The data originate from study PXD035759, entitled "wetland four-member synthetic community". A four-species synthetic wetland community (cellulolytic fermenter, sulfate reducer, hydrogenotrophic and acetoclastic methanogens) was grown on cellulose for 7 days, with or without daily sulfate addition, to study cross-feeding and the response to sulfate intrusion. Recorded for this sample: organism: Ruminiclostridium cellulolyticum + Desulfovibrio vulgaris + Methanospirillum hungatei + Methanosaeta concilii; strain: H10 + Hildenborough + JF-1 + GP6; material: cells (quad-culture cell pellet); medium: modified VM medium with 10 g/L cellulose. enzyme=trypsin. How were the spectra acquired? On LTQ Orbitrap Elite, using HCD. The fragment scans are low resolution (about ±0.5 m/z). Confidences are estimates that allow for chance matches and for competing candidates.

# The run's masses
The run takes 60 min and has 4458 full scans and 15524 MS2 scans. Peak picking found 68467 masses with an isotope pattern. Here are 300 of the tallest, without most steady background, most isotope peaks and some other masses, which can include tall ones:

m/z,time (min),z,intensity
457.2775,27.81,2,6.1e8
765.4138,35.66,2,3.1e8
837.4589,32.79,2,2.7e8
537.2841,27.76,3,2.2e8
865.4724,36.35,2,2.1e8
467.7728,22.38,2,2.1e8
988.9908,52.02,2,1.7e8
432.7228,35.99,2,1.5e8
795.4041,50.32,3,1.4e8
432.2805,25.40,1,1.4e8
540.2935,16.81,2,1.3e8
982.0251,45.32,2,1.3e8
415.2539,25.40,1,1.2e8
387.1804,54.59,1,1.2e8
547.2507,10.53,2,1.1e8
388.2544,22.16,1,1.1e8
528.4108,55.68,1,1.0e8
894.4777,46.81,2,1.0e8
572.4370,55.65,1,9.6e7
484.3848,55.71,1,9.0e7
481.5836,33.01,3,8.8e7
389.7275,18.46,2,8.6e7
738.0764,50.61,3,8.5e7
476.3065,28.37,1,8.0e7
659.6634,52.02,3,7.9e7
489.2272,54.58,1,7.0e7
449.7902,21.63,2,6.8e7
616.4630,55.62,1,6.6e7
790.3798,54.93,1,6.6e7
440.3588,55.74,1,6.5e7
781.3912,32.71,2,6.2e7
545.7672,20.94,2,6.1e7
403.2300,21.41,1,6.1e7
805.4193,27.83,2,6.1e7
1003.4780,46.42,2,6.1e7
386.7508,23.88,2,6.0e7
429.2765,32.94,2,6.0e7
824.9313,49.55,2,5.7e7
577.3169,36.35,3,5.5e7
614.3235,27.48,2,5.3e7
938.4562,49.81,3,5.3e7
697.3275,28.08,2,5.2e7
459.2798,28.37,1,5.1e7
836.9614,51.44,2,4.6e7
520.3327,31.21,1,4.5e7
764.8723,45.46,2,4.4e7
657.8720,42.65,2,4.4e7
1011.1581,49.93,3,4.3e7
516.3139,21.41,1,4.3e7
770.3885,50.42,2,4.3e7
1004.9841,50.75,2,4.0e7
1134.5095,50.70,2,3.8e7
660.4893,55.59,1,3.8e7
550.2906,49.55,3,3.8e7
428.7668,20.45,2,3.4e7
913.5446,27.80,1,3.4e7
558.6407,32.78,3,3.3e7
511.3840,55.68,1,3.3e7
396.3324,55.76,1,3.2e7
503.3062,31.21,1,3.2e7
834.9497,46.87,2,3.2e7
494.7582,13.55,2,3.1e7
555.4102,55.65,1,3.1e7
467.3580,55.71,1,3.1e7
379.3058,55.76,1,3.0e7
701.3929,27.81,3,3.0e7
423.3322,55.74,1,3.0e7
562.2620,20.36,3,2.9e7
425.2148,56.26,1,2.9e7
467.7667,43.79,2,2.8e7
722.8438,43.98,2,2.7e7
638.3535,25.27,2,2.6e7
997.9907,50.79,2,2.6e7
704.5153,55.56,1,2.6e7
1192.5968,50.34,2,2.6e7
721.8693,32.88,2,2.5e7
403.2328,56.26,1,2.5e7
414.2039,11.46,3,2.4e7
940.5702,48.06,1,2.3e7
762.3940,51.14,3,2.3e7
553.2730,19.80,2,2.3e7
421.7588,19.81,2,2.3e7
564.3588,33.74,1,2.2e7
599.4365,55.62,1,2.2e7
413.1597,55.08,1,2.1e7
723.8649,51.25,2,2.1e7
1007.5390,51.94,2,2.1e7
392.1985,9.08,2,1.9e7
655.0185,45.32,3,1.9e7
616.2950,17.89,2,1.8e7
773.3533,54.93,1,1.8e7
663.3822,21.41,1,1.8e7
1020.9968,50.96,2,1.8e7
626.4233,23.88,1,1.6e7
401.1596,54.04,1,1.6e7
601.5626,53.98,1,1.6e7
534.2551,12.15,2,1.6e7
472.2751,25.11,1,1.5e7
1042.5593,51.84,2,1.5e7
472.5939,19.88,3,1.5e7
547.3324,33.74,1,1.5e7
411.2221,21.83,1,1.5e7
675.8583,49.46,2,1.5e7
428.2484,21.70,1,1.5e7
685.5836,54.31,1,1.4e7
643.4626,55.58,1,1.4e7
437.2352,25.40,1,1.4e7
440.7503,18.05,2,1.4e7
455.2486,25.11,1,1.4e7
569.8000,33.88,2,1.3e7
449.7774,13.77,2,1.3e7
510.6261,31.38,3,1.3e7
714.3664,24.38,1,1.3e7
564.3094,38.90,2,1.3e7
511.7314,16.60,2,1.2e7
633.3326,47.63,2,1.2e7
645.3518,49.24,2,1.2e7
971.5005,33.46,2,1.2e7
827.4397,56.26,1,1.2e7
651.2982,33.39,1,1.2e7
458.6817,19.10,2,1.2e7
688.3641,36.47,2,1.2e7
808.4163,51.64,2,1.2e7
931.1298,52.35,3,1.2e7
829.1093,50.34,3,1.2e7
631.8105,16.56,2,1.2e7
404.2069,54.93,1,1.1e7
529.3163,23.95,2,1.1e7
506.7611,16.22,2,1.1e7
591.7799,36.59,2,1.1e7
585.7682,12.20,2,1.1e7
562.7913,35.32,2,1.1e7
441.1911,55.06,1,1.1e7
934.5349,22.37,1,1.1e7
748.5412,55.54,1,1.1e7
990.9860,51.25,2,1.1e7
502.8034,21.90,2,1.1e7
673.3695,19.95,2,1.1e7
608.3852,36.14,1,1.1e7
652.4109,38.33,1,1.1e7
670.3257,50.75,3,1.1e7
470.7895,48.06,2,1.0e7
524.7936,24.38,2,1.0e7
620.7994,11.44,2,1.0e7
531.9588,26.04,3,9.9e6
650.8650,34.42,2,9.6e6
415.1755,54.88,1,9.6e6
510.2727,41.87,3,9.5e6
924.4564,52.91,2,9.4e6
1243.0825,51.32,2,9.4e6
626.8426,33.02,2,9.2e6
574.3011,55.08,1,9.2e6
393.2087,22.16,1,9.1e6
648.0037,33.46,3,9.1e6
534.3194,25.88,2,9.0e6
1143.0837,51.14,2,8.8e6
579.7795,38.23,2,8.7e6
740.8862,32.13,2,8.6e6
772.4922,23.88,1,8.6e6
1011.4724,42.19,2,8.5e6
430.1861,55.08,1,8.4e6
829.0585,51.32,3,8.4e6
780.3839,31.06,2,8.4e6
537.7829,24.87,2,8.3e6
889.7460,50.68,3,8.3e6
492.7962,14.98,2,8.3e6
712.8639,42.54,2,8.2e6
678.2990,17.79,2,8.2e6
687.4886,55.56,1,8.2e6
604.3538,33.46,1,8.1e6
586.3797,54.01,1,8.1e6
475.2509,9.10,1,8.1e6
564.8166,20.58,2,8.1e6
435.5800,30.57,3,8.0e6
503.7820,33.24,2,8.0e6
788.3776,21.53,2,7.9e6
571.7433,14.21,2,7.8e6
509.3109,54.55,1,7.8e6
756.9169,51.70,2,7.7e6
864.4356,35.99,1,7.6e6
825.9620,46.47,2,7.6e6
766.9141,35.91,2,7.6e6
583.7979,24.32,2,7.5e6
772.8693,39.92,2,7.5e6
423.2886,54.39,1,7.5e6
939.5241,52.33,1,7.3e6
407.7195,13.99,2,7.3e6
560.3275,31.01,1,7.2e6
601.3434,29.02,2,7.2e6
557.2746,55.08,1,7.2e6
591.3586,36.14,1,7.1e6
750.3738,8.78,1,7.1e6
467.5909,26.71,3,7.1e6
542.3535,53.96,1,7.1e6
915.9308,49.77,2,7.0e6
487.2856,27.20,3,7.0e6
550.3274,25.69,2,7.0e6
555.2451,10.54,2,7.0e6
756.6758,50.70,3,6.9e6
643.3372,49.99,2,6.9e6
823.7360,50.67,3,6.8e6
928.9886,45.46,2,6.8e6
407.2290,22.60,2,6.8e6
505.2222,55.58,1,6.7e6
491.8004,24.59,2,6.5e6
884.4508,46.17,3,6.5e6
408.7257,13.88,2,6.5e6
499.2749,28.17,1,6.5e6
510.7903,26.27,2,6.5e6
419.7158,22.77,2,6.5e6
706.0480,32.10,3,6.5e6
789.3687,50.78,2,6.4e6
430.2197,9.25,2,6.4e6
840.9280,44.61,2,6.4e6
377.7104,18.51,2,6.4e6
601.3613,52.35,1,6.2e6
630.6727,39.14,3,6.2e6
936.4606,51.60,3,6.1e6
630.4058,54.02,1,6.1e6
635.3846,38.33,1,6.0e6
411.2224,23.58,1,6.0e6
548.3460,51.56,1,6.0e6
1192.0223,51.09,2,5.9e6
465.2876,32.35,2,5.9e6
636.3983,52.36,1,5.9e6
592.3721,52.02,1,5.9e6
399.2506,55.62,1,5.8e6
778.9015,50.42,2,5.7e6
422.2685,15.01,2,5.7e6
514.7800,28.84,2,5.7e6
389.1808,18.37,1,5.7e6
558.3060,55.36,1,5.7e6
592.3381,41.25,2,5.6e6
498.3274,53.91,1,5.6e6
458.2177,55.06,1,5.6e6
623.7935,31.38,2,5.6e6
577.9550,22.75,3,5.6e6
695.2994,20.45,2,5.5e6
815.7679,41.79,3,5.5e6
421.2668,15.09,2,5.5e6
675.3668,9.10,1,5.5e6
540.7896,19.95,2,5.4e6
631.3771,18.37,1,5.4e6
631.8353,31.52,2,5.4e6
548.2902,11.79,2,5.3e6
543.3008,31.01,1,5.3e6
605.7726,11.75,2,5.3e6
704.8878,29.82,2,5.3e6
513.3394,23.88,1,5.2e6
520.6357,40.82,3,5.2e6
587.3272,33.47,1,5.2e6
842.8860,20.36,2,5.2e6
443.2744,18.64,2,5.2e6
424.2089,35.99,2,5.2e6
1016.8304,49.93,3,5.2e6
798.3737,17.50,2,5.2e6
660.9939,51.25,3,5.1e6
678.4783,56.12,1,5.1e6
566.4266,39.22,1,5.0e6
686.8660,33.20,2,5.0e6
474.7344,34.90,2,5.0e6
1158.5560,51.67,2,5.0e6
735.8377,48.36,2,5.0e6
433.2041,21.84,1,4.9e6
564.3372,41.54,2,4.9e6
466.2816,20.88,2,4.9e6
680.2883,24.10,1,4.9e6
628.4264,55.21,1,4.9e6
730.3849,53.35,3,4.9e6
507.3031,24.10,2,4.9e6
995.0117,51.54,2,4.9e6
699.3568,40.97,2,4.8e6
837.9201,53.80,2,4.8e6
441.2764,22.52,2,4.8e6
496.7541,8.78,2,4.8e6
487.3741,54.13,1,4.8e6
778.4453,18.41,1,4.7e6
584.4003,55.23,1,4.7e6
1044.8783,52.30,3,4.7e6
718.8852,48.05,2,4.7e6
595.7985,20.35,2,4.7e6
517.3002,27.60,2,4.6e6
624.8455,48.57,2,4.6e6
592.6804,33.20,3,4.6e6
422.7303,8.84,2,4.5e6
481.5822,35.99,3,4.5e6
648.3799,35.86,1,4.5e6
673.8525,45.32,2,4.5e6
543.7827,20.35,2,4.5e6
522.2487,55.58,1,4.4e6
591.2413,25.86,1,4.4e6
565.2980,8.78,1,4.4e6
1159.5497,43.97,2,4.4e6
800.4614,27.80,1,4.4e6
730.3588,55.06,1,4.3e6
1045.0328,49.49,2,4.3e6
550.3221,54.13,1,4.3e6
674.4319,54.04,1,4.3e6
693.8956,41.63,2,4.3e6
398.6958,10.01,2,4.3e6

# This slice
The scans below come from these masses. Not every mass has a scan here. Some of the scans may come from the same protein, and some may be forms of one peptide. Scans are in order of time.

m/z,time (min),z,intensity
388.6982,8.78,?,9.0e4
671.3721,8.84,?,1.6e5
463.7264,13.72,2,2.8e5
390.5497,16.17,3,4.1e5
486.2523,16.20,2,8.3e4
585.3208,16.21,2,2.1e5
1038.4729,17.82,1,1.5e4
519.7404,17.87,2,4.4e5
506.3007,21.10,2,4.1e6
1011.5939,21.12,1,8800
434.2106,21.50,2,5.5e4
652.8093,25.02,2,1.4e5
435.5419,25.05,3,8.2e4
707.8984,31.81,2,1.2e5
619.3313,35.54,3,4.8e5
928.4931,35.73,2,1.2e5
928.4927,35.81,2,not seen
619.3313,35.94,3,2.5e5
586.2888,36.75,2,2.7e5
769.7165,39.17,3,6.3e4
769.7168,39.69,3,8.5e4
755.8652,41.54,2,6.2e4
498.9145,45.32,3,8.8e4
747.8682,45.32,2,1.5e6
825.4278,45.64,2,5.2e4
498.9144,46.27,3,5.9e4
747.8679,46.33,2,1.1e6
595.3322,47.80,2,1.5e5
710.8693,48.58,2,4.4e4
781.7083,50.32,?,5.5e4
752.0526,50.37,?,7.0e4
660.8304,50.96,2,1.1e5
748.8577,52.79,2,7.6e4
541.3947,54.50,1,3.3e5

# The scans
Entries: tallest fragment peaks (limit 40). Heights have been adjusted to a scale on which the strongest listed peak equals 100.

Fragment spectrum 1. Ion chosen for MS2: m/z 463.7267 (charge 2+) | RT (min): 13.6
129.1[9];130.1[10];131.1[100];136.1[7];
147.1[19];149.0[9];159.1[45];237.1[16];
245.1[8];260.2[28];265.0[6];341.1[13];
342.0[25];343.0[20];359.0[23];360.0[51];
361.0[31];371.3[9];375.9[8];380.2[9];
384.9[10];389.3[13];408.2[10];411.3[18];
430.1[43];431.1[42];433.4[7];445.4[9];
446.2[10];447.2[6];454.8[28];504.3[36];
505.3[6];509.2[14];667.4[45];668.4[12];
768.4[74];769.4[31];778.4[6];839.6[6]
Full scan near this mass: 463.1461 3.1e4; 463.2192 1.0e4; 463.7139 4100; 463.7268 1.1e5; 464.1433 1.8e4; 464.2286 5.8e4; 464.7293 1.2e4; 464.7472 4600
Assigned peaks: 147.1 = y1 | 389.3 = y3 | 504.3 = y4 | 667.4 = y5 | 768.4 = y6 | 384.9 = y6++ | 839.6 = y7 | 159.1 = b2 | 129.1 = y1-H2O | 130.1 = y1-NH3 | 371.3 = y3-H2O | 375.9 = y6-H2O++ | 411.3 = y7-H2O++ | 131.1 = a2 | 260.2 = b3 or y2 | 454.8 = p-H2O++ | 136.1 = imm(Y) | 505.3 = y4 isotope | 668.4 = y5 isotope | 769.4 = y6 isotope
Best hit: SATYDEIK (99%)
From: Glyceraldehyde-3-phosphate dehydrogenase (Ccel_2275, B8I4V8)

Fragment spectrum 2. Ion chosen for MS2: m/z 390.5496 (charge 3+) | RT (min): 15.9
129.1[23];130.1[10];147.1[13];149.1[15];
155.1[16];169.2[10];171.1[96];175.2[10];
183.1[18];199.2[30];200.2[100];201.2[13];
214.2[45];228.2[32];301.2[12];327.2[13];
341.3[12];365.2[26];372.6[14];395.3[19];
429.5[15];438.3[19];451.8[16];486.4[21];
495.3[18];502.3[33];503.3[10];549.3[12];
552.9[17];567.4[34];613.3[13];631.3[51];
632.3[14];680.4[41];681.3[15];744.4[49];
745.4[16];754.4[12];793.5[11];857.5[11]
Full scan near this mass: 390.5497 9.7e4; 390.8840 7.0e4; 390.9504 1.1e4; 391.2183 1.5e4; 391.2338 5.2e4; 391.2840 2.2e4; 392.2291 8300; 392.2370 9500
Assigned peaks: 147.1 = y1 | 365.2 = y3 | 183.1 = y3++ | 502.3 = y4 | 631.3 = y5 | 744.4 = y6 | 372.6 = y6++ | 857.5 = y7 | 429.5 = y7++ | 486.4 = y8++ | 199.2 = b2 | 129.1 = y1-H2O | 200.2 = y2-H2O | 613.3 = y5-H2O | 171.1 = a2 | 503.3 = y4 isotope | 632.3 = y5 isotope | 745.4 = y6 isotope
Best hit: VVNLIEHM(ox)AK (98%)
From: Glyceraldehyde-3-phosphate dehydrogenase (Ccel_2275, B8I4V8)

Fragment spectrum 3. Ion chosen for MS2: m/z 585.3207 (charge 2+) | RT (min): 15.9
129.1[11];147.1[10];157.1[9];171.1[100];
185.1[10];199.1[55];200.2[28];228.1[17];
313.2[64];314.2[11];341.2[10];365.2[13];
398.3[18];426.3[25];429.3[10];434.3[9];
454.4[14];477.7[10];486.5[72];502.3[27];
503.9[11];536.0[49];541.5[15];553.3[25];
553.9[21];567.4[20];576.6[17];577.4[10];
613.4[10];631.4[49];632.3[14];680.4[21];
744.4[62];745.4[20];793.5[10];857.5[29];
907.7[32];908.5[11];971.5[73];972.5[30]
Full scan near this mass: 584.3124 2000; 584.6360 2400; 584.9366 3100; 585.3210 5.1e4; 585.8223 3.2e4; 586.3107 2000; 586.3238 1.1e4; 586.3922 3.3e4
Same neutral mass as scan 2, in a different charge state and at about the same time. The peaks in common include scan 2's y1, y3, y4, y5, y6, y7, y7++ and y8++.
Assigned peaks: 147.1 = y1 | 365.2 = y3 | 502.3 = y4 | 631.4 = y5 | 744.4 = y6 | 857.5 = y7 | 429.3 = y7++ | 971.5 = y8 | 486.5 = y8++ | 536.0 = y9++ | 199.1 = b2 | 313.2 = b3 | 426.3 = b4 | 129.1 = y1-H2O | 613.4 = y5-H2O | 171.1 = a2 | 398.3 = a4 | 576.6 = p-H2O++ | 632.3 = y5 isotope | 745.4 = y6 isotope | 972.5 = y8 isotope
Best hit: VVNLIEHM(ox)AK (99%)
From: Glyceraldehyde-3-phosphate dehydrogenase (Ccel_2275, B8I4V8)

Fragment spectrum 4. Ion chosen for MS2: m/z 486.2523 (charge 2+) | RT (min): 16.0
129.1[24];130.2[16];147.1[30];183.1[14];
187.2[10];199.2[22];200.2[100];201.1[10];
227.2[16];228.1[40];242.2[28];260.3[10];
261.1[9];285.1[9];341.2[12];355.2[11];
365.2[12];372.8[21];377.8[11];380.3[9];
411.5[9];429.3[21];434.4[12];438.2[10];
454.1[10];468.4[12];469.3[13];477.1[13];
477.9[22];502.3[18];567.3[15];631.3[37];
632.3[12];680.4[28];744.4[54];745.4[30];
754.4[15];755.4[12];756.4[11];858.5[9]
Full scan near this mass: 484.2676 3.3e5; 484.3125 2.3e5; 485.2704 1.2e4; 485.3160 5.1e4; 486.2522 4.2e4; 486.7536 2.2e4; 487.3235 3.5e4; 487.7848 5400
Relative to scan 3, this peptide measures about 198.14 Da lighter. The two peak together, so the shorter may have broken off the longer in the ion source. Shared peaks include scan 3's y1, y3, y4, y5, y6 and y7++. Shifted by that mass: that scan's b4 to 228.1 (b2 here).
Assigned peaks: 147.1 = y1 | 365.2 = y3 | 502.3 = y4 | 631.3 = y5 | 744.4 = y6 | 372.8 = y6++ | 429.3 = y7++ | 228.1 = b2 | 341.2 = b3 | 754.4 = b6 | 377.8 = b6++ | 129.1 = y1-H2O | 200.2 = a2 | 632.3 = y5 isotope | 745.4 = y6 isotope
Best hit: NLIEHM(ox)AK (99%)
From: Glyceraldehyde-3-phosphate dehydrogenase (Ccel_2275, B8I4V8)

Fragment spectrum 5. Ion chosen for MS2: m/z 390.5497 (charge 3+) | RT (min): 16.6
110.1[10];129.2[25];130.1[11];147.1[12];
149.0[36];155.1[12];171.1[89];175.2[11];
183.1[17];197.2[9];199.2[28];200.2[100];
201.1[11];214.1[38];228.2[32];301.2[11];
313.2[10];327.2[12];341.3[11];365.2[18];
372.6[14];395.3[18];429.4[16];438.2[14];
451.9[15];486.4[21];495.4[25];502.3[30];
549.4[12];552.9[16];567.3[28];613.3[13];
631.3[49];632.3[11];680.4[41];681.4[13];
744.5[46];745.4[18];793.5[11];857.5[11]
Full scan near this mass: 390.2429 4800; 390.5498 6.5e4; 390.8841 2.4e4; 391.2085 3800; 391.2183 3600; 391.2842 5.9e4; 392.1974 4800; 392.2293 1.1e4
Same precursor as scan 2. The peaks in common include that scan's y3++, y4, y5, y6, y6++, y7, y7++ and y8++.
Assigned peaks: 147.1 = y1 | 365.2 = y3 | 183.1 = y3++ | 502.3 = y4 | 631.3 = y5 | 744.5 = y6 | 372.6 = y6++ | 857.5 = y7 | 429.4 = y7++ | 486.4 = y8++ | 199.2 = b2 | 313.2 = b3 | 129.2 = y1-H2O | 200.2 = y2-H2O | 613.3 = y5-H2O | 171.1 = a2 | 110.1 = imm(H) | 632.3 = y5 isotope | 745.4 = y6 isotope
Best hit: VVNLIEHM(ox)AK (99%)
From: Glyceraldehyde-3-phosphate dehydrogenase (Ccel_2275, B8I4V8)

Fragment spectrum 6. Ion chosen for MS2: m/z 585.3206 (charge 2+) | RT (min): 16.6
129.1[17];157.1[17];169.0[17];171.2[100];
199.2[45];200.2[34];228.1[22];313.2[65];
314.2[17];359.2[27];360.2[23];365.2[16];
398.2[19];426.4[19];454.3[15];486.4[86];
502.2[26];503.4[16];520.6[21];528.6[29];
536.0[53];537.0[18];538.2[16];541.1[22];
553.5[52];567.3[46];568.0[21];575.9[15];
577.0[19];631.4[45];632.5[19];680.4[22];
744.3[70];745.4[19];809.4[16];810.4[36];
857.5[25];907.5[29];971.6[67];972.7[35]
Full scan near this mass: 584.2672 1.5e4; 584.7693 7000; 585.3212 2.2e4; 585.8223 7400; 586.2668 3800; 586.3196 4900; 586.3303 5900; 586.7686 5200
The same precursor as scan 3. Shared peaks include scan 3's y3, y4, y5, y6, y7, y8, y8++ and y9++.
Assigned peaks: 365.2 = y3 | 502.2 = y4 | 631.4 = y5 | 744.3 = y6 | 857.5 = y7 | 971.6 = y8 | 486.4 = y8++ | 536.0 = y9++ | 199.2 = b2 | 313.2 = b3 | 426.4 = b4 | 129.1 = y1-H2O | 171.2 = a2 | 398.2 = a4 | 632.5 = y5 isotope | 745.4 = y6 isotope | 972.7 = y8 isotope
Best hit: VVNLIEHM(ox)AK (99%)
From: Glyceraldehyde-3-phosphate dehydrogenase (Ccel_2275, B8I4V8)

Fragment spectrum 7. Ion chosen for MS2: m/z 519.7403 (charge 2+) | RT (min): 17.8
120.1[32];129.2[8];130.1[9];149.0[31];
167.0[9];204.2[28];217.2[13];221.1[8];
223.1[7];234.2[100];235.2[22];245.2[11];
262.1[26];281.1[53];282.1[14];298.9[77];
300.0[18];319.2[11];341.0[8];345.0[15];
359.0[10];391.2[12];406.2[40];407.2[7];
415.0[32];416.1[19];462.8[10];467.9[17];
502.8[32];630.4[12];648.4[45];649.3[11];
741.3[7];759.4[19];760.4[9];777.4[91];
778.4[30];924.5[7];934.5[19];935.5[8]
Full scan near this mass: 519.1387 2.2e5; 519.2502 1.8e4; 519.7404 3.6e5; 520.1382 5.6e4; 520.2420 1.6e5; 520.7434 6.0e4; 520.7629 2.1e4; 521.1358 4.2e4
Assigned peaks: 204.2 = y2 | 319.2 = y3 | 406.2 = y4 | 648.4 = y6 | 777.4 = y7 | 924.5 = y8 | 462.8 = y8++ | 262.1 = b2 | 391.2 = b3 | 129.2 = y1-H2O | 130.1 = y1-NH3 | 630.4 = y6-H2O | 759.4 = y7-H2O | 245.2 = b2-NH3 | 234.2 = a2 | 120.1 = imm(F) | 407.2 = y4 isotope | 649.3 = y6 isotope | 778.4 = y7 isotope
Best hit: NFEEISDGK (99%)
From: Small ribosomal subunit protein uS8 (rpsH, B8I7Z3)

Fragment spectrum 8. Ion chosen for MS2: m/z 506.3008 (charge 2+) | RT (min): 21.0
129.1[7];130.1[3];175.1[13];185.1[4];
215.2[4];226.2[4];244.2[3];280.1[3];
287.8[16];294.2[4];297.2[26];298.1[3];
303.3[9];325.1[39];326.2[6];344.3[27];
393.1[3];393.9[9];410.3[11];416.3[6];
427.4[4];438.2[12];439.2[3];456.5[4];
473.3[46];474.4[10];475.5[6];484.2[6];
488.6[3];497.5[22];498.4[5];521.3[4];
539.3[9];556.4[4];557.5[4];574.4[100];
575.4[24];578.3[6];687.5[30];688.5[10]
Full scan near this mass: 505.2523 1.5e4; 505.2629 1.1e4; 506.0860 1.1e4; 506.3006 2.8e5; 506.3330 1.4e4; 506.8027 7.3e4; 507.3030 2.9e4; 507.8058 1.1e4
Assigned peaks: 175.1 = y1 | 303.3 = y2 | 416.3 = y3 | 473.3 = y4 | 574.4 = y5 | 287.8 = y5++ | 687.5 = y6 | 344.3 = y6++ | 393.9 = y7++ | 226.2 = b2 | 325.1 = b3 | 438.2 = b4 | 539.3 = b5 | 556.4 = y5-H2O | 557.5 = y5-NH3 | 521.3 = b5-H2O | 578.3 = b6-H2O | 297.2 = a3 | 410.3 = a4 or b8-H2O++ | 497.5 = p-H2O++ | 439.2 = b4 isotope | 474.4 = y4 isotope | 575.4 = y5 isotope | 688.5 = y6 isotope
Best hit: (pyro)-QNVITGIKR (99%)
From: Small ribosomal subunit protein uS8 (rpsH, B8I7Z3)

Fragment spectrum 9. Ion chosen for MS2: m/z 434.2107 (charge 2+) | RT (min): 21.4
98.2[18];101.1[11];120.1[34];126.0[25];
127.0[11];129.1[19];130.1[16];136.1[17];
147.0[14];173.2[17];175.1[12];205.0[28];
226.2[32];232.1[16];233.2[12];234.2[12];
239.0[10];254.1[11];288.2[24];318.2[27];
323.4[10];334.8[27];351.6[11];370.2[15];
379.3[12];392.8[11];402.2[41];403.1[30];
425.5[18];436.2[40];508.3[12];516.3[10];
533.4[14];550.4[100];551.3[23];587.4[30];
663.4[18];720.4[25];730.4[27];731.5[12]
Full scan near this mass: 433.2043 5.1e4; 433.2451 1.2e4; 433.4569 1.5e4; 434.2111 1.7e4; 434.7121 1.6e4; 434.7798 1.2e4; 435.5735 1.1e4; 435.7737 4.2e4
Assigned peaks: 175.1 = y1 | 232.1 = y2 | 379.3 = y3 | 436.2 = y4 | 550.4 = y5 | 663.4 = y6 | 720.4 = y7 | 205.0 = b2 | 318.2 = b3 | 425.5 = p-H2O++ | 551.3 = y5 isotope
Best hit: M(ox)GINGFGR (99%)
From: Glyceraldehyde-3-phosphate dehydrogenase (Ccel_2275, B8I4V8)

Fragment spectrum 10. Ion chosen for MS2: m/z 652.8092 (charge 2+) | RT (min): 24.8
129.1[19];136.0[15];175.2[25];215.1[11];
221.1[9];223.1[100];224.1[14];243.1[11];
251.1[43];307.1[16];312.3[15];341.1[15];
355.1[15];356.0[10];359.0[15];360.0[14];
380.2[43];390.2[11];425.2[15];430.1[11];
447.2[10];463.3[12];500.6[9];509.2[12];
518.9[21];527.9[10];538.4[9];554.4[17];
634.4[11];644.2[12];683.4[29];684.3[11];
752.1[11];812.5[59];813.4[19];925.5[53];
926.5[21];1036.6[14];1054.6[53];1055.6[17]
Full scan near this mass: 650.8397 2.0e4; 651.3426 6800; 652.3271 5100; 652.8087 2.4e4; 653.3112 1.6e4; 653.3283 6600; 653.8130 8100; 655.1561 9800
Assigned peaks: 175.2 = y1 | 312.3 = y2 | 425.2 = y3 | 554.4 = y4 | 683.4 = y5 | 812.5 = y6 | 925.5 = y7 | 463.3 = y7++ | 1054.6 = y8 | 527.9 = y8++ | 251.1 = b2 | 380.2 = b3 | 223.1 = a2 | 136.0 = imm(Y) | 684.3 = y5 isotope | 813.4 = y6 isotope | 926.5 = y7 isotope | 1055.6 = y8 isotope
Best hit: SYELEEELHR (99%)
From: UTP--glucose-1-phosphate uridylyltransferase (Ccel_3407, B8I1R0)

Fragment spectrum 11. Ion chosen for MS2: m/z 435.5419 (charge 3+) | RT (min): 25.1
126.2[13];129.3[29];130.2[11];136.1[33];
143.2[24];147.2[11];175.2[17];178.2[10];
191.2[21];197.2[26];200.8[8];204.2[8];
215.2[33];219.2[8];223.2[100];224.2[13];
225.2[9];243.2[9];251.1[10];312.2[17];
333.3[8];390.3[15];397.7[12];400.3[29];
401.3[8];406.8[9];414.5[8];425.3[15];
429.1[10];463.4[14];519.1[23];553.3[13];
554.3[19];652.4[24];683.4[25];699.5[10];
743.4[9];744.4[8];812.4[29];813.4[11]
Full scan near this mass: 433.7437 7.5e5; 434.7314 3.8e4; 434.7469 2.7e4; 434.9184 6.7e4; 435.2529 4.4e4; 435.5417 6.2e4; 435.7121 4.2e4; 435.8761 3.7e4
Same neutral mass as scan 10, at another charge and at about the same time. The peaks in common include that scan's b2, y1, y2, y3, y4, y5, y6 and y7++.
Assigned peaks: 175.2 = y1 | 312.2 = y2 | 425.3 = y3 | 554.3 = y4 | 683.4 = y5 | 812.4 = y6 | 463.4 = y7++ | 251.1 = b2 | 204.2 = y3-H2O++ | 333.3 = y5-H2O++ | 223.2 = a2 | 406.8 = y6++ or y9+++ | 136.1 = imm(Y) | 813.4 = y6 isotope
Best hit: SYELEEELHR (99%)
From: UTP--glucose-1-phosphate uridylyltransferase (Ccel_3407, B8I1R0)

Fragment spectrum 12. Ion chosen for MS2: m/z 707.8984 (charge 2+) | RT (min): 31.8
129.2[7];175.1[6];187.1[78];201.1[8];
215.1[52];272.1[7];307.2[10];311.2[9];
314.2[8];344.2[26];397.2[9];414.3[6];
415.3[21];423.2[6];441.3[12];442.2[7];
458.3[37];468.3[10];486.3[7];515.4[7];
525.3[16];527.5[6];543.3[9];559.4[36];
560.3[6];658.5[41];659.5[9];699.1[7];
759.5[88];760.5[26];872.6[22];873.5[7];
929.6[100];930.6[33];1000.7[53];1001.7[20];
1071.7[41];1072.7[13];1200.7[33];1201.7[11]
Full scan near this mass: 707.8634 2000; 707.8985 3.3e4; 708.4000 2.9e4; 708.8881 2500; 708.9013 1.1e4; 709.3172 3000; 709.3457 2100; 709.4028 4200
Assigned peaks: 175.1 = y1 | 458.3 = y4 | 559.4 = y5 | 658.5 = y6 | 759.5 = y7 | 872.6 = y8 | 929.6 = y9 | 1000.7 = y10 | 1071.7 = y11 | 1200.7 = y12 | 215.1 = b2 | 344.2 = b3 | 415.3 = b4 | 486.3 = b5 | 543.3 = b6 | 441.3 = y4-NH3 | 527.5 = y11-H2O++ | 397.2 = b4-H2O | 468.3 = b5-H2O | 525.3 = b6-H2O | 187.1 = a2 | 515.4 = a6 | 699.1 = p-H2O++ | 560.3 = y5 isotope | 659.5 = y6 isotope | 760.5 = y7 isotope | 873.5 = y8 isotope | 930.6 = y9 isotope | 1001.7 = y10 isotope | 1072.7 = y11 isotope | 1201.7 = y12 isotope
Best hit: TLEAAGLTVTPVSR (99%)
From: IMP cyclohydrolase, putative (DVU_3235, Q726C1, Nitratidesulfovibrio vulgaris)

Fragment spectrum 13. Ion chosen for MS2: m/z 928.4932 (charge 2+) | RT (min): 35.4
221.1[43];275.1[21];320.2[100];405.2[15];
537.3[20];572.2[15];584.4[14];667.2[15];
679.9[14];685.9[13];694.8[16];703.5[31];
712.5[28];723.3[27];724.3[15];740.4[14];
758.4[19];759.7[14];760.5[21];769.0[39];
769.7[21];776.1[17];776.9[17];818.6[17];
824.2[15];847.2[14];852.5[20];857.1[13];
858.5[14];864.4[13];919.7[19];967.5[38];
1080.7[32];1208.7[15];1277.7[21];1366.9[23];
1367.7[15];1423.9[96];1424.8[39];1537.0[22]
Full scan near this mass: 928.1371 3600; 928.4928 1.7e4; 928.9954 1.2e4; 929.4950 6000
Assigned peaks: 537.3 = y4 | 723.3 = y6 | 852.5 = y7 | 967.5 = y8 | 1080.7 = y9 | 1208.7 = y10 | 1366.9 = y12 | 1423.9 = y13 | 712.5 = y13++ | 1537.0 = y14 | 769.0 = y14++ | 818.6 = y15++ | 847.2 = y16++ | 221.1 = b2 | 320.2 = b3 | 703.5 = y13-H2O++ | 758.4 = b8-H2O | 405.2 = a4 | 919.7 = p-H2O++ | 724.3 = y6 isotope | 1367.7 = y12 isotope | 1424.8 = y13 isotope
Best hit: YGVIGGTQIDESVYKVK (99%)
From: UTP--glucose-1-phosphate uridylyltransferase (Ccel_3407, B8I1R0)

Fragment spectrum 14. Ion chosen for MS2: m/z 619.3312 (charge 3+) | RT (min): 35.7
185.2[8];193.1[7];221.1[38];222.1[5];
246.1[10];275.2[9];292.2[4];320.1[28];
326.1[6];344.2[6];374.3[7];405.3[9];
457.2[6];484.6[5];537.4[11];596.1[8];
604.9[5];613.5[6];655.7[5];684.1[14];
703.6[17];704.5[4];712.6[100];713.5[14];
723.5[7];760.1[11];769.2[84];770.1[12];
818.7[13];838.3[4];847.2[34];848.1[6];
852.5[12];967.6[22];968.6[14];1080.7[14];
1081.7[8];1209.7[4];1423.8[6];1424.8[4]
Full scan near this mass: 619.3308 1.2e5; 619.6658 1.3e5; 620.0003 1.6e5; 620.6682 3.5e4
Same neutral mass as scan 13, at another charge and at about the same time. The peaks in common include that scan's y7, y8, y9, y13, y13++, y14++, y15++ and y16++.
Assigned peaks: 246.1 = y2 | 374.3 = y3 | 537.4 = y4 | 723.5 = y6 | 852.5 = y7 | 967.6 = y8 | 484.6 = y8++ | 1080.7 = y9 | 604.9 = y10++ | 655.7 = y11++ | 684.1 = y12++ | 1423.8 = y13 | 712.6 = y13++ | 769.2 = y14++ | 818.7 = y15++ | 847.2 = y16++ | 221.1 = b2 | 320.1 = b3 | 703.6 = y13-H2O++ | 760.1 = y14-H2O++ | 193.1 = a2 | 292.2 = a3 | 405.3 = a4 | 613.5 = p-H2O+++ | 968.6 = y8 isotope | 1081.7 = y9 isotope | 1424.8 = y13 isotope
Best hit: YGVIGGTQIDESVYKVK (99%)
From: UTP--glucose-1-phosphate uridylyltransferase (Ccel_3407, B8I1R0)

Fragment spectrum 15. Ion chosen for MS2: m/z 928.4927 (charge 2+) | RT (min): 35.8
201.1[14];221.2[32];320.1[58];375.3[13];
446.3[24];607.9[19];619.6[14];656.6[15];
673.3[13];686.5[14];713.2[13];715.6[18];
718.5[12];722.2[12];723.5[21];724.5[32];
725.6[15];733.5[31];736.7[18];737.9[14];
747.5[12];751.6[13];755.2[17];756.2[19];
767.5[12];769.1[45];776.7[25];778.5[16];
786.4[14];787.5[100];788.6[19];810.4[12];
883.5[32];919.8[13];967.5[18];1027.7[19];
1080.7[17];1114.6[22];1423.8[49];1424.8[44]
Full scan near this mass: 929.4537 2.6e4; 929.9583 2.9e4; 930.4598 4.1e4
Same neutral mass as scan 14, at another charge and at about the same time. Recurring here: that scan's b2, b3, y6, y8, y9, y13 and y14++.
Assigned peaks: 723.5 = y6 | 967.5 = y8 | 1080.7 = y9 | 1423.8 = y13 | 769.1 = y14++ | 221.2 = b2 | 320.1 = b3 | 919.8 = p-H2O++ | 1424.8 = y13 isotope
Best hit: YGVIGGTQIDESVYKVK (90%)
From: UTP--glucose-1-phosphate uridylyltransferase (Ccel_3407, B8I1R0)

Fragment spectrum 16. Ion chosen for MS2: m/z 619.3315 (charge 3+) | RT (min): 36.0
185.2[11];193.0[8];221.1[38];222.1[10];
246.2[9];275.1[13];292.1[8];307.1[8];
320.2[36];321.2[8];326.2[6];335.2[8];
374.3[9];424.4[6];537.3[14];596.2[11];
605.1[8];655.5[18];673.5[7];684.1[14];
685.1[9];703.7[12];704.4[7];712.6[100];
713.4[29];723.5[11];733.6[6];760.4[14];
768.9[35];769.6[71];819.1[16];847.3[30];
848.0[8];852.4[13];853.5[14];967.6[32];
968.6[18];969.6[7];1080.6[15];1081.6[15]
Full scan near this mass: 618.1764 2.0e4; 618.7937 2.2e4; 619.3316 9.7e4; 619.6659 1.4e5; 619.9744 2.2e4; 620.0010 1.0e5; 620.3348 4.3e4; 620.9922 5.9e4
The same neutral mass as scan 13, in a different charge state. Recurring here: that scan's y4, y6, y7, y8, y9, y13++, y14++ and y16++.
Assigned peaks: 246.2 = y2 | 374.3 = y3 | 537.3 = y4 | 723.5 = y6 | 852.4 = y7 | 967.6 = y8 | 1080.6 = y9 | 605.1 = y10++ | 655.5 = y11++ | 684.1 = y12++ | 712.6 = y13++ | 768.9 = y14++ | 847.3 = y16++ | 221.1 = b2 | 320.2 = b3 | 193.0 = a2 | 292.1 = a3 | 968.6 = y8 isotope
Best hit: YGVIGGTQIDESVYKVK (99%)
From: UTP--glucose-1-phosphate uridylyltransferase (Ccel_3407, B8I1R0)

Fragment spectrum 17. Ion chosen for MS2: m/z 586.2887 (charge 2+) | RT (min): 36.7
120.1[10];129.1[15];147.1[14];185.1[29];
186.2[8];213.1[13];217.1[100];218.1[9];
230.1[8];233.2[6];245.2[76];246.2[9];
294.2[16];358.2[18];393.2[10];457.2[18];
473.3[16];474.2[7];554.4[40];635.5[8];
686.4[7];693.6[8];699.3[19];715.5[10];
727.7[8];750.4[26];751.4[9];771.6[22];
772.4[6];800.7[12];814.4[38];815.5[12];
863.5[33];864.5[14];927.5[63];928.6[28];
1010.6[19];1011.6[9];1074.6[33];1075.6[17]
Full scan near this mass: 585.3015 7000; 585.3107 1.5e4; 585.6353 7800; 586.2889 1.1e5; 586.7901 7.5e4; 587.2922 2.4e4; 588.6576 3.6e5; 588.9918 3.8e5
Assigned peaks: 147.1 = y1 | 294.2 = y2 | 457.2 = y3 | 699.3 = y5 | 814.4 = y6 | 927.5 = y7 | 1074.6 = y8 | 245.2 = b2 | 358.2 = b3 | 473.3 = b4 | 715.5 = b6 | 129.1 = y1-H2O | 217.1 = a2 | 120.1 = imm(F) | 474.2 = b4 isotope | 815.5 = y6 isotope | 928.6 = y7 isotope | 1075.6 = y8 isotope
Best hit: PFIDLEYM(ox)K (99%)
From: Glyceraldehyde-3-phosphate dehydrogenase (Ccel_2275, B8I4V8)

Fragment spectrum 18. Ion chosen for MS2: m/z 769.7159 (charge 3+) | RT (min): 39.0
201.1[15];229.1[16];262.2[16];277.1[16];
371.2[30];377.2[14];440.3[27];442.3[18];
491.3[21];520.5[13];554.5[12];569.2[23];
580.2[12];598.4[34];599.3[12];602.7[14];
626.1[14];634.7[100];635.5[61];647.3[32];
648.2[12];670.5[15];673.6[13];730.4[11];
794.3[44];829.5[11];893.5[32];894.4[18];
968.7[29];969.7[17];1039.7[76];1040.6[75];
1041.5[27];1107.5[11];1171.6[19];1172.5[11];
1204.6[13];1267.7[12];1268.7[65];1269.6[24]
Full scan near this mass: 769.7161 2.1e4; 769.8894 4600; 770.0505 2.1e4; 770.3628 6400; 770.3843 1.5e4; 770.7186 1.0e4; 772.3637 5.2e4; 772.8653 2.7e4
Assigned peaks: 262.2 = y2 | 377.2 = y3 | 491.3 = y4 | 647.3 = y6 | 794.3 = y7 | 893.5 = y8 | 1171.6 = y10 | 1268.7 = y11 | 670.5 = y12++ | 440.3 = b4 | 598.4 = b6 | 968.7 = b10 | 1039.7 = b11 | 520.5 = b11++ | 569.2 = b12++ | 1267.7 = b13 | 634.7 = y11++ or b13++ | 599.3 = b6 isotope | 648.2 = y6 isotope | 894.4 = y8 isotope | 969.7 = b10 isotope | 1172.5 = y10 isotope | 1269.6 = y11 isotope
Best hit: KVVISAPSADAPMFVM(ox)GVNDDK (99%)
From: Glyceraldehyde-3-phosphate dehydrogenase (Ccel_2275, B8I4V8)

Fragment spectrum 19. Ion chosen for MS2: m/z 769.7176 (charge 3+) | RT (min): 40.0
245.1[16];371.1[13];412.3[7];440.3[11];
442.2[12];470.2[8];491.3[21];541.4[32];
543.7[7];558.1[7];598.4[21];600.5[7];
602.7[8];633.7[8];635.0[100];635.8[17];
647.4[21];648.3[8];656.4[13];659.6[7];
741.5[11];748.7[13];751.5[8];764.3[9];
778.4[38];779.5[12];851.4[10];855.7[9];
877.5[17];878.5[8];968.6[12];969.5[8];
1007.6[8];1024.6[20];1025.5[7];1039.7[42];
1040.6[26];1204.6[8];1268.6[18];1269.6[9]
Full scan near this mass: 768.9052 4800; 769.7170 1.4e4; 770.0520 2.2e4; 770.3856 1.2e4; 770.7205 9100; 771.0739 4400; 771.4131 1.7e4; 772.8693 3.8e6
The same precursor as scan 18. A modification may sit on another residue here, which would move the fragments between the two sites. Recurring here: scan 18's b4, b6, b10, b11, y4, y6 and y11.
Assigned peaks: 491.3 = y4 | 647.4 = y6 | 778.4 = y7 | 877.5 = y8 | 1024.6 = y9 | 1268.6 = y11 | 635.0 = y11++ | 855.7 = y16++ | 440.3 = b4 | 598.4 = b6 | 968.6 = b10 | 1039.7 = b11 | 245.1 = y2-NH3 | 1007.6 = y9-NH3 | 633.7 = b13-H2O++ | 648.3 = y6 isotope | 779.5 = y7 isotope | 878.5 = y8 isotope | 969.5 = b10 isotope | 1025.5 = y9 isotope | 1269.6 = y11 isotope
Best hit: KVVISAPSADAPM(ox)FVMGVNDDK (90%)
From: Glyceraldehyde-3-phosphate dehydrogenase (Ccel_2275, B8I4V8)

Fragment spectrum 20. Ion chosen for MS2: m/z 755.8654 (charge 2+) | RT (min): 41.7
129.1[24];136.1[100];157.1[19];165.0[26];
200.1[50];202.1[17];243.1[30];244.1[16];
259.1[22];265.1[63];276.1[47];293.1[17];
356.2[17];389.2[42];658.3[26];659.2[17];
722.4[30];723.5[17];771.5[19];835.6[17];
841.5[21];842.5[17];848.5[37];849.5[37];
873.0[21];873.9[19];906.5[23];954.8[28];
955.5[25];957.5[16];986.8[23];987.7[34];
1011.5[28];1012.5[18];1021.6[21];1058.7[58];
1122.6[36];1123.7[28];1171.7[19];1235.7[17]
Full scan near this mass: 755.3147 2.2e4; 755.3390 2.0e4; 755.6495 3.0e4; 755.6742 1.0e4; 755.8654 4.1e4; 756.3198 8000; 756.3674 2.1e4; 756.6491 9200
Assigned peaks: 722.4 = y6 | 835.6 = y7 | 906.5 = y8 | 1021.6 = y9 | 1122.6 = y10 | 1235.7 = y11 | 157.1 = y1-H2O | 259.1 = b2-NH3 | 658.3 = b6-H2O | 771.5 = b7-H2O | 957.5 = b9-H2O | 276.1 = y2 or b2 | 389.2 = b3 or y3 | 723.5 = y6 isotope | 1123.7 = y10 isotope
Best hit: M(ox)QITDAIADM(ox)LTR (99%)
From: Small ribosomal subunit protein uS8 (rpsH, B8I7Z3)

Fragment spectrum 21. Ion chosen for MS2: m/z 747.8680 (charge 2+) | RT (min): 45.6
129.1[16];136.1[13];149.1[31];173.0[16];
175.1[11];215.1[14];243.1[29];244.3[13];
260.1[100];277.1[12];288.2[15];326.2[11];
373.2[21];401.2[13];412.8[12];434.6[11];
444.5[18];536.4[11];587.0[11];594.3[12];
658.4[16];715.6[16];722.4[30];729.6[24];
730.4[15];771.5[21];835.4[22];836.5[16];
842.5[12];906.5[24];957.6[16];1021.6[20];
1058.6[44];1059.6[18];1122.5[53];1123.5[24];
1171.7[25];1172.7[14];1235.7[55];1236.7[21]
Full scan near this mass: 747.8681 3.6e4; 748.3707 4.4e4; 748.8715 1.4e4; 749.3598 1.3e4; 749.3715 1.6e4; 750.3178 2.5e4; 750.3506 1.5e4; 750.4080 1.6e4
Compared with scan 20, this peptide measures about 15.99 Da lighter. Shared peaks include that scan's y6, y7, y8, y9, y10 and y11.
Assigned peaks: 175.1 = y1 | 536.4 = y4 | 722.4 = y6 | 835.4 = y7 | 906.5 = y8 | 1021.6 = y9 | 1122.5 = y10 | 1235.7 = y11 | 260.1 = b2 | 373.2 = b3 | 243.1 = b2-NH3 | 1123.5 = y10 isotope | 1236.7 = y11 isotope
Best hit: MQITDAIADM(ox)LTR (99%)
From: Small ribosomal subunit protein uS8 (rpsH, B8I7Z3)

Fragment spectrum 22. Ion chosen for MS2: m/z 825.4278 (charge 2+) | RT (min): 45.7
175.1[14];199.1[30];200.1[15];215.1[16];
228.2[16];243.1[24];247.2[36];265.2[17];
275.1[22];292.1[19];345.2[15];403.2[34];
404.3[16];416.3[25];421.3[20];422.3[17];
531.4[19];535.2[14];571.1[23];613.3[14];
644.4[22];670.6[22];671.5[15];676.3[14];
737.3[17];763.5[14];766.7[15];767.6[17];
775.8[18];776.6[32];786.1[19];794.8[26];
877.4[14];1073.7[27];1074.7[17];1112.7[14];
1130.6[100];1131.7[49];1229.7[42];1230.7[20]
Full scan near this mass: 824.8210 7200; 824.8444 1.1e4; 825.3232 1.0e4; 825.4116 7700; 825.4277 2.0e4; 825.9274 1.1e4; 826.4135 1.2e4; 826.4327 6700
Assigned peaks: 175.1 = y1 | 345.2 = y3 | 416.3 = y4 | 531.4 = y5 | 644.4 = y6 | 1073.7 = y11 | 1130.6 = y12 | 1229.7 = y13 | 421.3 = b3 | 215.1 = y2-NH3 | 1112.7 = y12-H2O | 275.1 = b2-H2O | 403.2 = b3-H2O | 265.2 = a2 | 1074.7 = y11 isotope | 1131.7 = y12 isotope | 1230.7 = y13 isotope
Best hit: EYQVGGSTALLDAIGR (99%)
From: VWFA domain-containing protein (Ccel_0193, B8I500)

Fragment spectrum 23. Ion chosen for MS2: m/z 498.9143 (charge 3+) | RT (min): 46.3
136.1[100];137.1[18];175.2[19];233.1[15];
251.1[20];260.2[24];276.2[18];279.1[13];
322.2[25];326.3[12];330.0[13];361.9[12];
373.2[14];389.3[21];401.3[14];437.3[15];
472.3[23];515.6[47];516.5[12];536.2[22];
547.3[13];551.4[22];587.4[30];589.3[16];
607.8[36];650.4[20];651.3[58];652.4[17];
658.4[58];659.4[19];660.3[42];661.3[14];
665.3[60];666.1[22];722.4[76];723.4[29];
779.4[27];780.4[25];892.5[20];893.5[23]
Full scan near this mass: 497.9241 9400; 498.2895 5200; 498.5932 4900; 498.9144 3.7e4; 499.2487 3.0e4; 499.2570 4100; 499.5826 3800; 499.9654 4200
Same neutral mass as scan 21, in a different charge state. Shared peaks include that scan's b2, b3, y1, y4 and y6.
Assigned peaks: 175.2 = y1 | 276.2 = y2 | 389.3 = y3 | 536.2 = y4 | 651.3 = y5 | 326.3 = y5++ | 722.4 = y6 | 361.9 = y6++ | 260.2 = b2 | 373.2 = b3 | 589.3 = b5 | 660.3 = b6 | 652.4 = y5 isotope | 661.3 = b6 isotope | 723.4 = y6 isotope
Best hit: MQITDAIADM(ox)LTR (99%)
From: Small ribosomal subunit protein uS8 (rpsH, B8I7Z3)

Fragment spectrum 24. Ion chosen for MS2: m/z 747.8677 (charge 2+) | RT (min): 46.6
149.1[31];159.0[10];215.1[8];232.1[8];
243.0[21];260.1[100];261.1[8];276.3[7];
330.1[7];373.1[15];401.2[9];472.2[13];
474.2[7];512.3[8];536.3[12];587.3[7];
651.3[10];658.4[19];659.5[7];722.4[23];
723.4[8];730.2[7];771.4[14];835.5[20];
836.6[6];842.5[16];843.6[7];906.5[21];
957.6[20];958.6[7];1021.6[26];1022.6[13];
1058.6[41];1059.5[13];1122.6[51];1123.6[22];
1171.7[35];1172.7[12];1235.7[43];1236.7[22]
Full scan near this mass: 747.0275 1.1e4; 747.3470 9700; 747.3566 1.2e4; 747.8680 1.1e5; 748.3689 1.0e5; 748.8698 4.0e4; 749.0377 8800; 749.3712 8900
Same neutral mass as scan 23, in a different charge state and at about the same time. The peaks in common include that scan's b2, b3, y2, y4, y5 and y6.
Assigned peaks: 276.3 = y2 | 536.3 = y4 | 651.3 = y5 | 722.4 = y6 | 835.5 = y7 | 906.5 = y8 | 1021.6 = y9 | 1122.6 = y10 | 1235.7 = y11 | 260.1 = b2 | 373.1 = b3 | 474.2 = b4 | 243.0 = b2-NH3 | 232.1 = a2 | 723.4 = y6 isotope | 836.6 = y7 isotope | 1022.6 = y9 isotope | 1123.6 = y10 isotope | 1236.7 = y11 isotope
Best hit: MQITDAIADM(ox)LTR (99%)
From: Small ribosomal subunit protein uS8 (rpsH, B8I7Z3)

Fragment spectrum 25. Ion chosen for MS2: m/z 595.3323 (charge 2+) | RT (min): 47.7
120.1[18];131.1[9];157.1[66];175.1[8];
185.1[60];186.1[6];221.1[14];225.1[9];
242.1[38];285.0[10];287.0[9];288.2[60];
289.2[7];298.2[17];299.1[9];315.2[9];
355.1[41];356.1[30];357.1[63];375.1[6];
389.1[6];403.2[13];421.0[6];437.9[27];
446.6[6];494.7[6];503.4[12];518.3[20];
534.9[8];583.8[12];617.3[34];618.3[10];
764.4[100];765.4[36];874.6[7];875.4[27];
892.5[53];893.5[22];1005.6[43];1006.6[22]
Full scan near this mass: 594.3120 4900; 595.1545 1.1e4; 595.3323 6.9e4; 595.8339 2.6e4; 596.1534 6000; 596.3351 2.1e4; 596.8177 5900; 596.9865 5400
Assigned peaks: 175.1 = y1 | 288.2 = y2 | 403.2 = y3 | 518.3 = y4 | 617.3 = y5 | 764.4 = y6 | 892.5 = y7 | 446.6 = y7++ | 1005.6 = y8 | 503.4 = y8++ | 185.1 = b2 | 298.2 = b3 | 875.4 = y7-NH3 | 437.9 = y7-H2O++ | 157.1 = a2 | 120.1 = imm(F) | 618.3 = y5 isotope | 765.4 = y6 isotope | 893.5 = y7 isotope | 1006.6 = y8 isotope
Best hit: AILQFVDDIR (99%)
From: Pyridoxal-dependent decarboxylase (Ccel_1039, B8I9E1)

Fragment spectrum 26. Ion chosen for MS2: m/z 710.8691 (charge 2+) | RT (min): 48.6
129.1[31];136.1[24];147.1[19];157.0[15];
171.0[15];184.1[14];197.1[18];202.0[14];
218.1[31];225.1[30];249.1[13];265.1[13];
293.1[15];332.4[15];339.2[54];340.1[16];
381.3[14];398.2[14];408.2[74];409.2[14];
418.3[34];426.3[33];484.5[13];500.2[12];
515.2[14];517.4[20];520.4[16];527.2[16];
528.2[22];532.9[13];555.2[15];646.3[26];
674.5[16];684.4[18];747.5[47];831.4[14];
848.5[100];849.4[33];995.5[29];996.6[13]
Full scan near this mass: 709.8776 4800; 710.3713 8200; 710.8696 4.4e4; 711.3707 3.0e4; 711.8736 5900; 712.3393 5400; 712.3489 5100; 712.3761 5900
Assigned peaks: 147.1 = y1 | 218.1 = y2 | 418.3 = y4 | 517.4 = y5 | 747.5 = y7 | 848.5 = y8 | 995.5 = y9 | 225.1 = b2 | 339.2 = b3 | 426.3 = b4 | 674.5 = b6 | 129.1 = y1-H2O | 831.4 = y8-NH3 | 408.2 = b4-H2O | 555.2 = b5-H2O | 197.1 = a2 | 398.2 = a4 | 849.4 = y8 isotope | 996.6 = y9 isotope
Best hit: (pyro)-QLNSFTTEVSLAK (99%)
From: Pyridoxal 5'-phosphate synthase subunit PdxT (pdxT, B8I364)

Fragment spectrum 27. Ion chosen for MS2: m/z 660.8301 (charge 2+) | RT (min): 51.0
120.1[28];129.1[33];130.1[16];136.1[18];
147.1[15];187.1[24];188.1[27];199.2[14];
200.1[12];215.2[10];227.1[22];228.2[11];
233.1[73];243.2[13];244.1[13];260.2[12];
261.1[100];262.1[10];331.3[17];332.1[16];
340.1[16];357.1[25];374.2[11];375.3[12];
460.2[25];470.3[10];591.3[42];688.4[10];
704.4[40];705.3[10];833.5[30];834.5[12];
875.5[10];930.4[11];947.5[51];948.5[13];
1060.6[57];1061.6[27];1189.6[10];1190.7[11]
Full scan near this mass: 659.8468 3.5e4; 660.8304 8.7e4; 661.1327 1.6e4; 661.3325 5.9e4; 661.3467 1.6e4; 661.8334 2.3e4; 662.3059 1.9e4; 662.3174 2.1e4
Assigned peaks: 147.1 = y1 | 260.2 = y2 | 331.3 = y3 | 591.3 = y5 | 704.4 = y6 | 833.5 = y7 | 947.5 = y8 | 1060.6 = y9 | 1189.6 = y10 | 261.1 = b2 | 374.2 = b3 | 129.1 = y1-H2O | 930.4 = y8-NH3 | 244.1 = b2-NH3 | 357.1 = b3-NH3 | 470.3 = b4-H2O | 233.1 = a2 | 243.2 = b2-H2O or y2-NH3 | 460.2 = y4 or a4 | 705.3 = y6 isotope | 834.5 = y7 isotope | 948.5 = y8 isotope | 1061.6 = y9 isotope
Best hit: MELNEIMEALK (99%)
From: DNA alkylation repair enzyme (Ccel_3386, B8I1N9)

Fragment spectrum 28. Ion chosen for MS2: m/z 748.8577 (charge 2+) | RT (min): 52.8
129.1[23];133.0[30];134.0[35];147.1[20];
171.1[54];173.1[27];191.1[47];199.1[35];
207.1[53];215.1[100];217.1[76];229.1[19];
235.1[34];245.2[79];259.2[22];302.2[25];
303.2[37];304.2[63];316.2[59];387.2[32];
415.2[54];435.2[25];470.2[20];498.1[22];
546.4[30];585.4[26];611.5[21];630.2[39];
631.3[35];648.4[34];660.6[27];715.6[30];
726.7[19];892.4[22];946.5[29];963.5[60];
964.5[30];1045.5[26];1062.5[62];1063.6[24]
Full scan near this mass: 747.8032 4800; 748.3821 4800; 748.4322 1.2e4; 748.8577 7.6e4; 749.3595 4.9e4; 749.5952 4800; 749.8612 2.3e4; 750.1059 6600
Assigned peaks: 134.0 = y1 | 191.1 = y2 | 304.2 = y3 | 435.2 = y4 | 235.1 = b2 | 648.4 = b6 | 892.4 = b8 | 963.5 = b9 | 1062.5 = b10 | 173.1 = y2-H2O | 217.1 = b2-H2O | 387.2 = b4-H2O | 630.2 = b6-H2O | 946.5 = b9-NH3 | 1045.5 = b10-NH3 | 207.1 = a2 | 964.5 = b9 isotope | 1063.6 = b10 isotope
Best hit: SFIGNEPFAVMLGD (99%)
From: UTP--glucose-1-phosphate uridylyltransferase (Ccel_3407, B8I1R0)

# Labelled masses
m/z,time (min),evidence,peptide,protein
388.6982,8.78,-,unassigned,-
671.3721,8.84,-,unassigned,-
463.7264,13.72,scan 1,SATYDEIK,Glyceraldehyde-3-phosphate dehydrogenase (B8I4V8)
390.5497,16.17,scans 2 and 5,VVNLIEHM(ox)AK,Glyceraldehyde-3-phosphate dehydrogenase (B8I4V8)
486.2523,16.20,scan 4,NLIEHM(ox)AK,Glyceraldehyde-3-phosphate dehydrogenase (B8I4V8)
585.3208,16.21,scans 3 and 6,VVNLIEHM(ox)AK,Glyceraldehyde-3-phosphate dehydrogenase (B8I4V8)
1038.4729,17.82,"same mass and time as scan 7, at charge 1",NFEEISDGK,rpsH
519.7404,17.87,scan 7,NFEEISDGK,rpsH
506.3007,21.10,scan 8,(pyro)-QNVITGIKR,rpsH
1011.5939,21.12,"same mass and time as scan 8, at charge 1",(pyro)-QNVITGIKR,rpsH
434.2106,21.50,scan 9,M(ox)GINGFGR,Glyceraldehyde-3-phosphate dehydrogenase (B8I4V8)
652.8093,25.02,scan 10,SYELEEELHR,UTP--glucose-1-phosphate uridylyltransferase (B8I1R0)
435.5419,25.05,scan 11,SYELEEELHR,UTP--glucose-1-phosphate uridylyltransferase (B8I1R0)
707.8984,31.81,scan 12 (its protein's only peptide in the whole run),TLEAAGLTVTPVSR,"IMP cyclohydrolase, putative (Q726C1) (rests on one peptide)"
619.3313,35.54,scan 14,YGVIGGTQIDESVYKVK,UTP--glucose-1-phosphate uridylyltransferase (B8I1R0)
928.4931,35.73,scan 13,YGVIGGTQIDESVYKVK,UTP--glucose-1-phosphate uridylyltransferase (B8I1R0)
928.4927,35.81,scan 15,YGVIGGTQIDESVYKVK,UTP--glucose-1-phosphate uridylyltransferase (B8I1R0)
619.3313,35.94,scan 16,YGVIGGTQIDESVYKVK,UTP--glucose-1-phosphate uridylyltransferase (B8I1R0)
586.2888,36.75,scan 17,PFIDLEYM(ox)K,Glyceraldehyde-3-phosphate dehydrogenase (B8I4V8)
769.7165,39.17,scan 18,KVVISAPSADAPMFVM(ox)GVNDDK,Glyceraldehyde-3-phosphate dehydrogenase (B8I4V8)
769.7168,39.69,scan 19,KVVISAPSADAPM(ox)FVMGVNDDK,Glyceraldehyde-3-phosphate dehydrogenase (B8I4V8)
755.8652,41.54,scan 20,M(ox)QITDAIADM(ox)LTR,rpsH
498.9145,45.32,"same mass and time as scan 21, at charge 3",MQITDAIADM(ox)LTR,rpsH
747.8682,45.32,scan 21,MQITDAIADM(ox)LTR,rpsH
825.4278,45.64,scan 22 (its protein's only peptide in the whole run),EYQVGGSTALLDAIGR,VWFA domain-containing protein (B8I500) (rests on one peptide)
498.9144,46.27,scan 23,MQITDAIADM(ox)LTR,rpsH
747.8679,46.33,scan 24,MQITDAIADM(ox)LTR,rpsH
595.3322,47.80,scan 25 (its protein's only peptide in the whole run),AILQFVDDIR,Pyridoxal-dependent decarboxylase (B8I9E1) (rests on one peptide)
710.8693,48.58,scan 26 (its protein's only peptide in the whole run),(pyro)-QLNSFTTEVSLAK,pdxT (rests on one peptide)
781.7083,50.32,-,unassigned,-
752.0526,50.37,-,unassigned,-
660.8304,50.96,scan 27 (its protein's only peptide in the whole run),MELNEIMEALK,DNA alkylation repair enzyme (B8I1N9) (rests on one peptide)
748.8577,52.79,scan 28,SFIGNEPFAVMLGD,UTP--glucose-1-phosphate uridylyltransferase (B8I1R0)
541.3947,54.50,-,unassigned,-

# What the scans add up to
- Scans 1, 2, 3, 4, 5, 6, 9, 17, 18 and 19: 6 peptides of Glyceraldehyde-3-phosphate dehydrogenase (Ccel_2275, B8I4V8). These scans cover residues 5-12, 35-43, 117-138, 251-258 and 323-332 of its 335 residues.
- Scans 7, 8, 20, 21, 23 and 24: 3 peptides of Small ribosomal subunit protein uS8 (rpsH, B8I7Z3). These scans cover residues 1-13, 48-56 and 70-78 of its 131 residues.
- Scans 10, 11, 13, 14, 15, 16 and 28: 3 peptides of UTP--glucose-1-phosphate uridylyltransferase (Ccel_3407, B8I1R0). These scans cover residues 70-79, 118-131 and 169-185 of its 290 residues.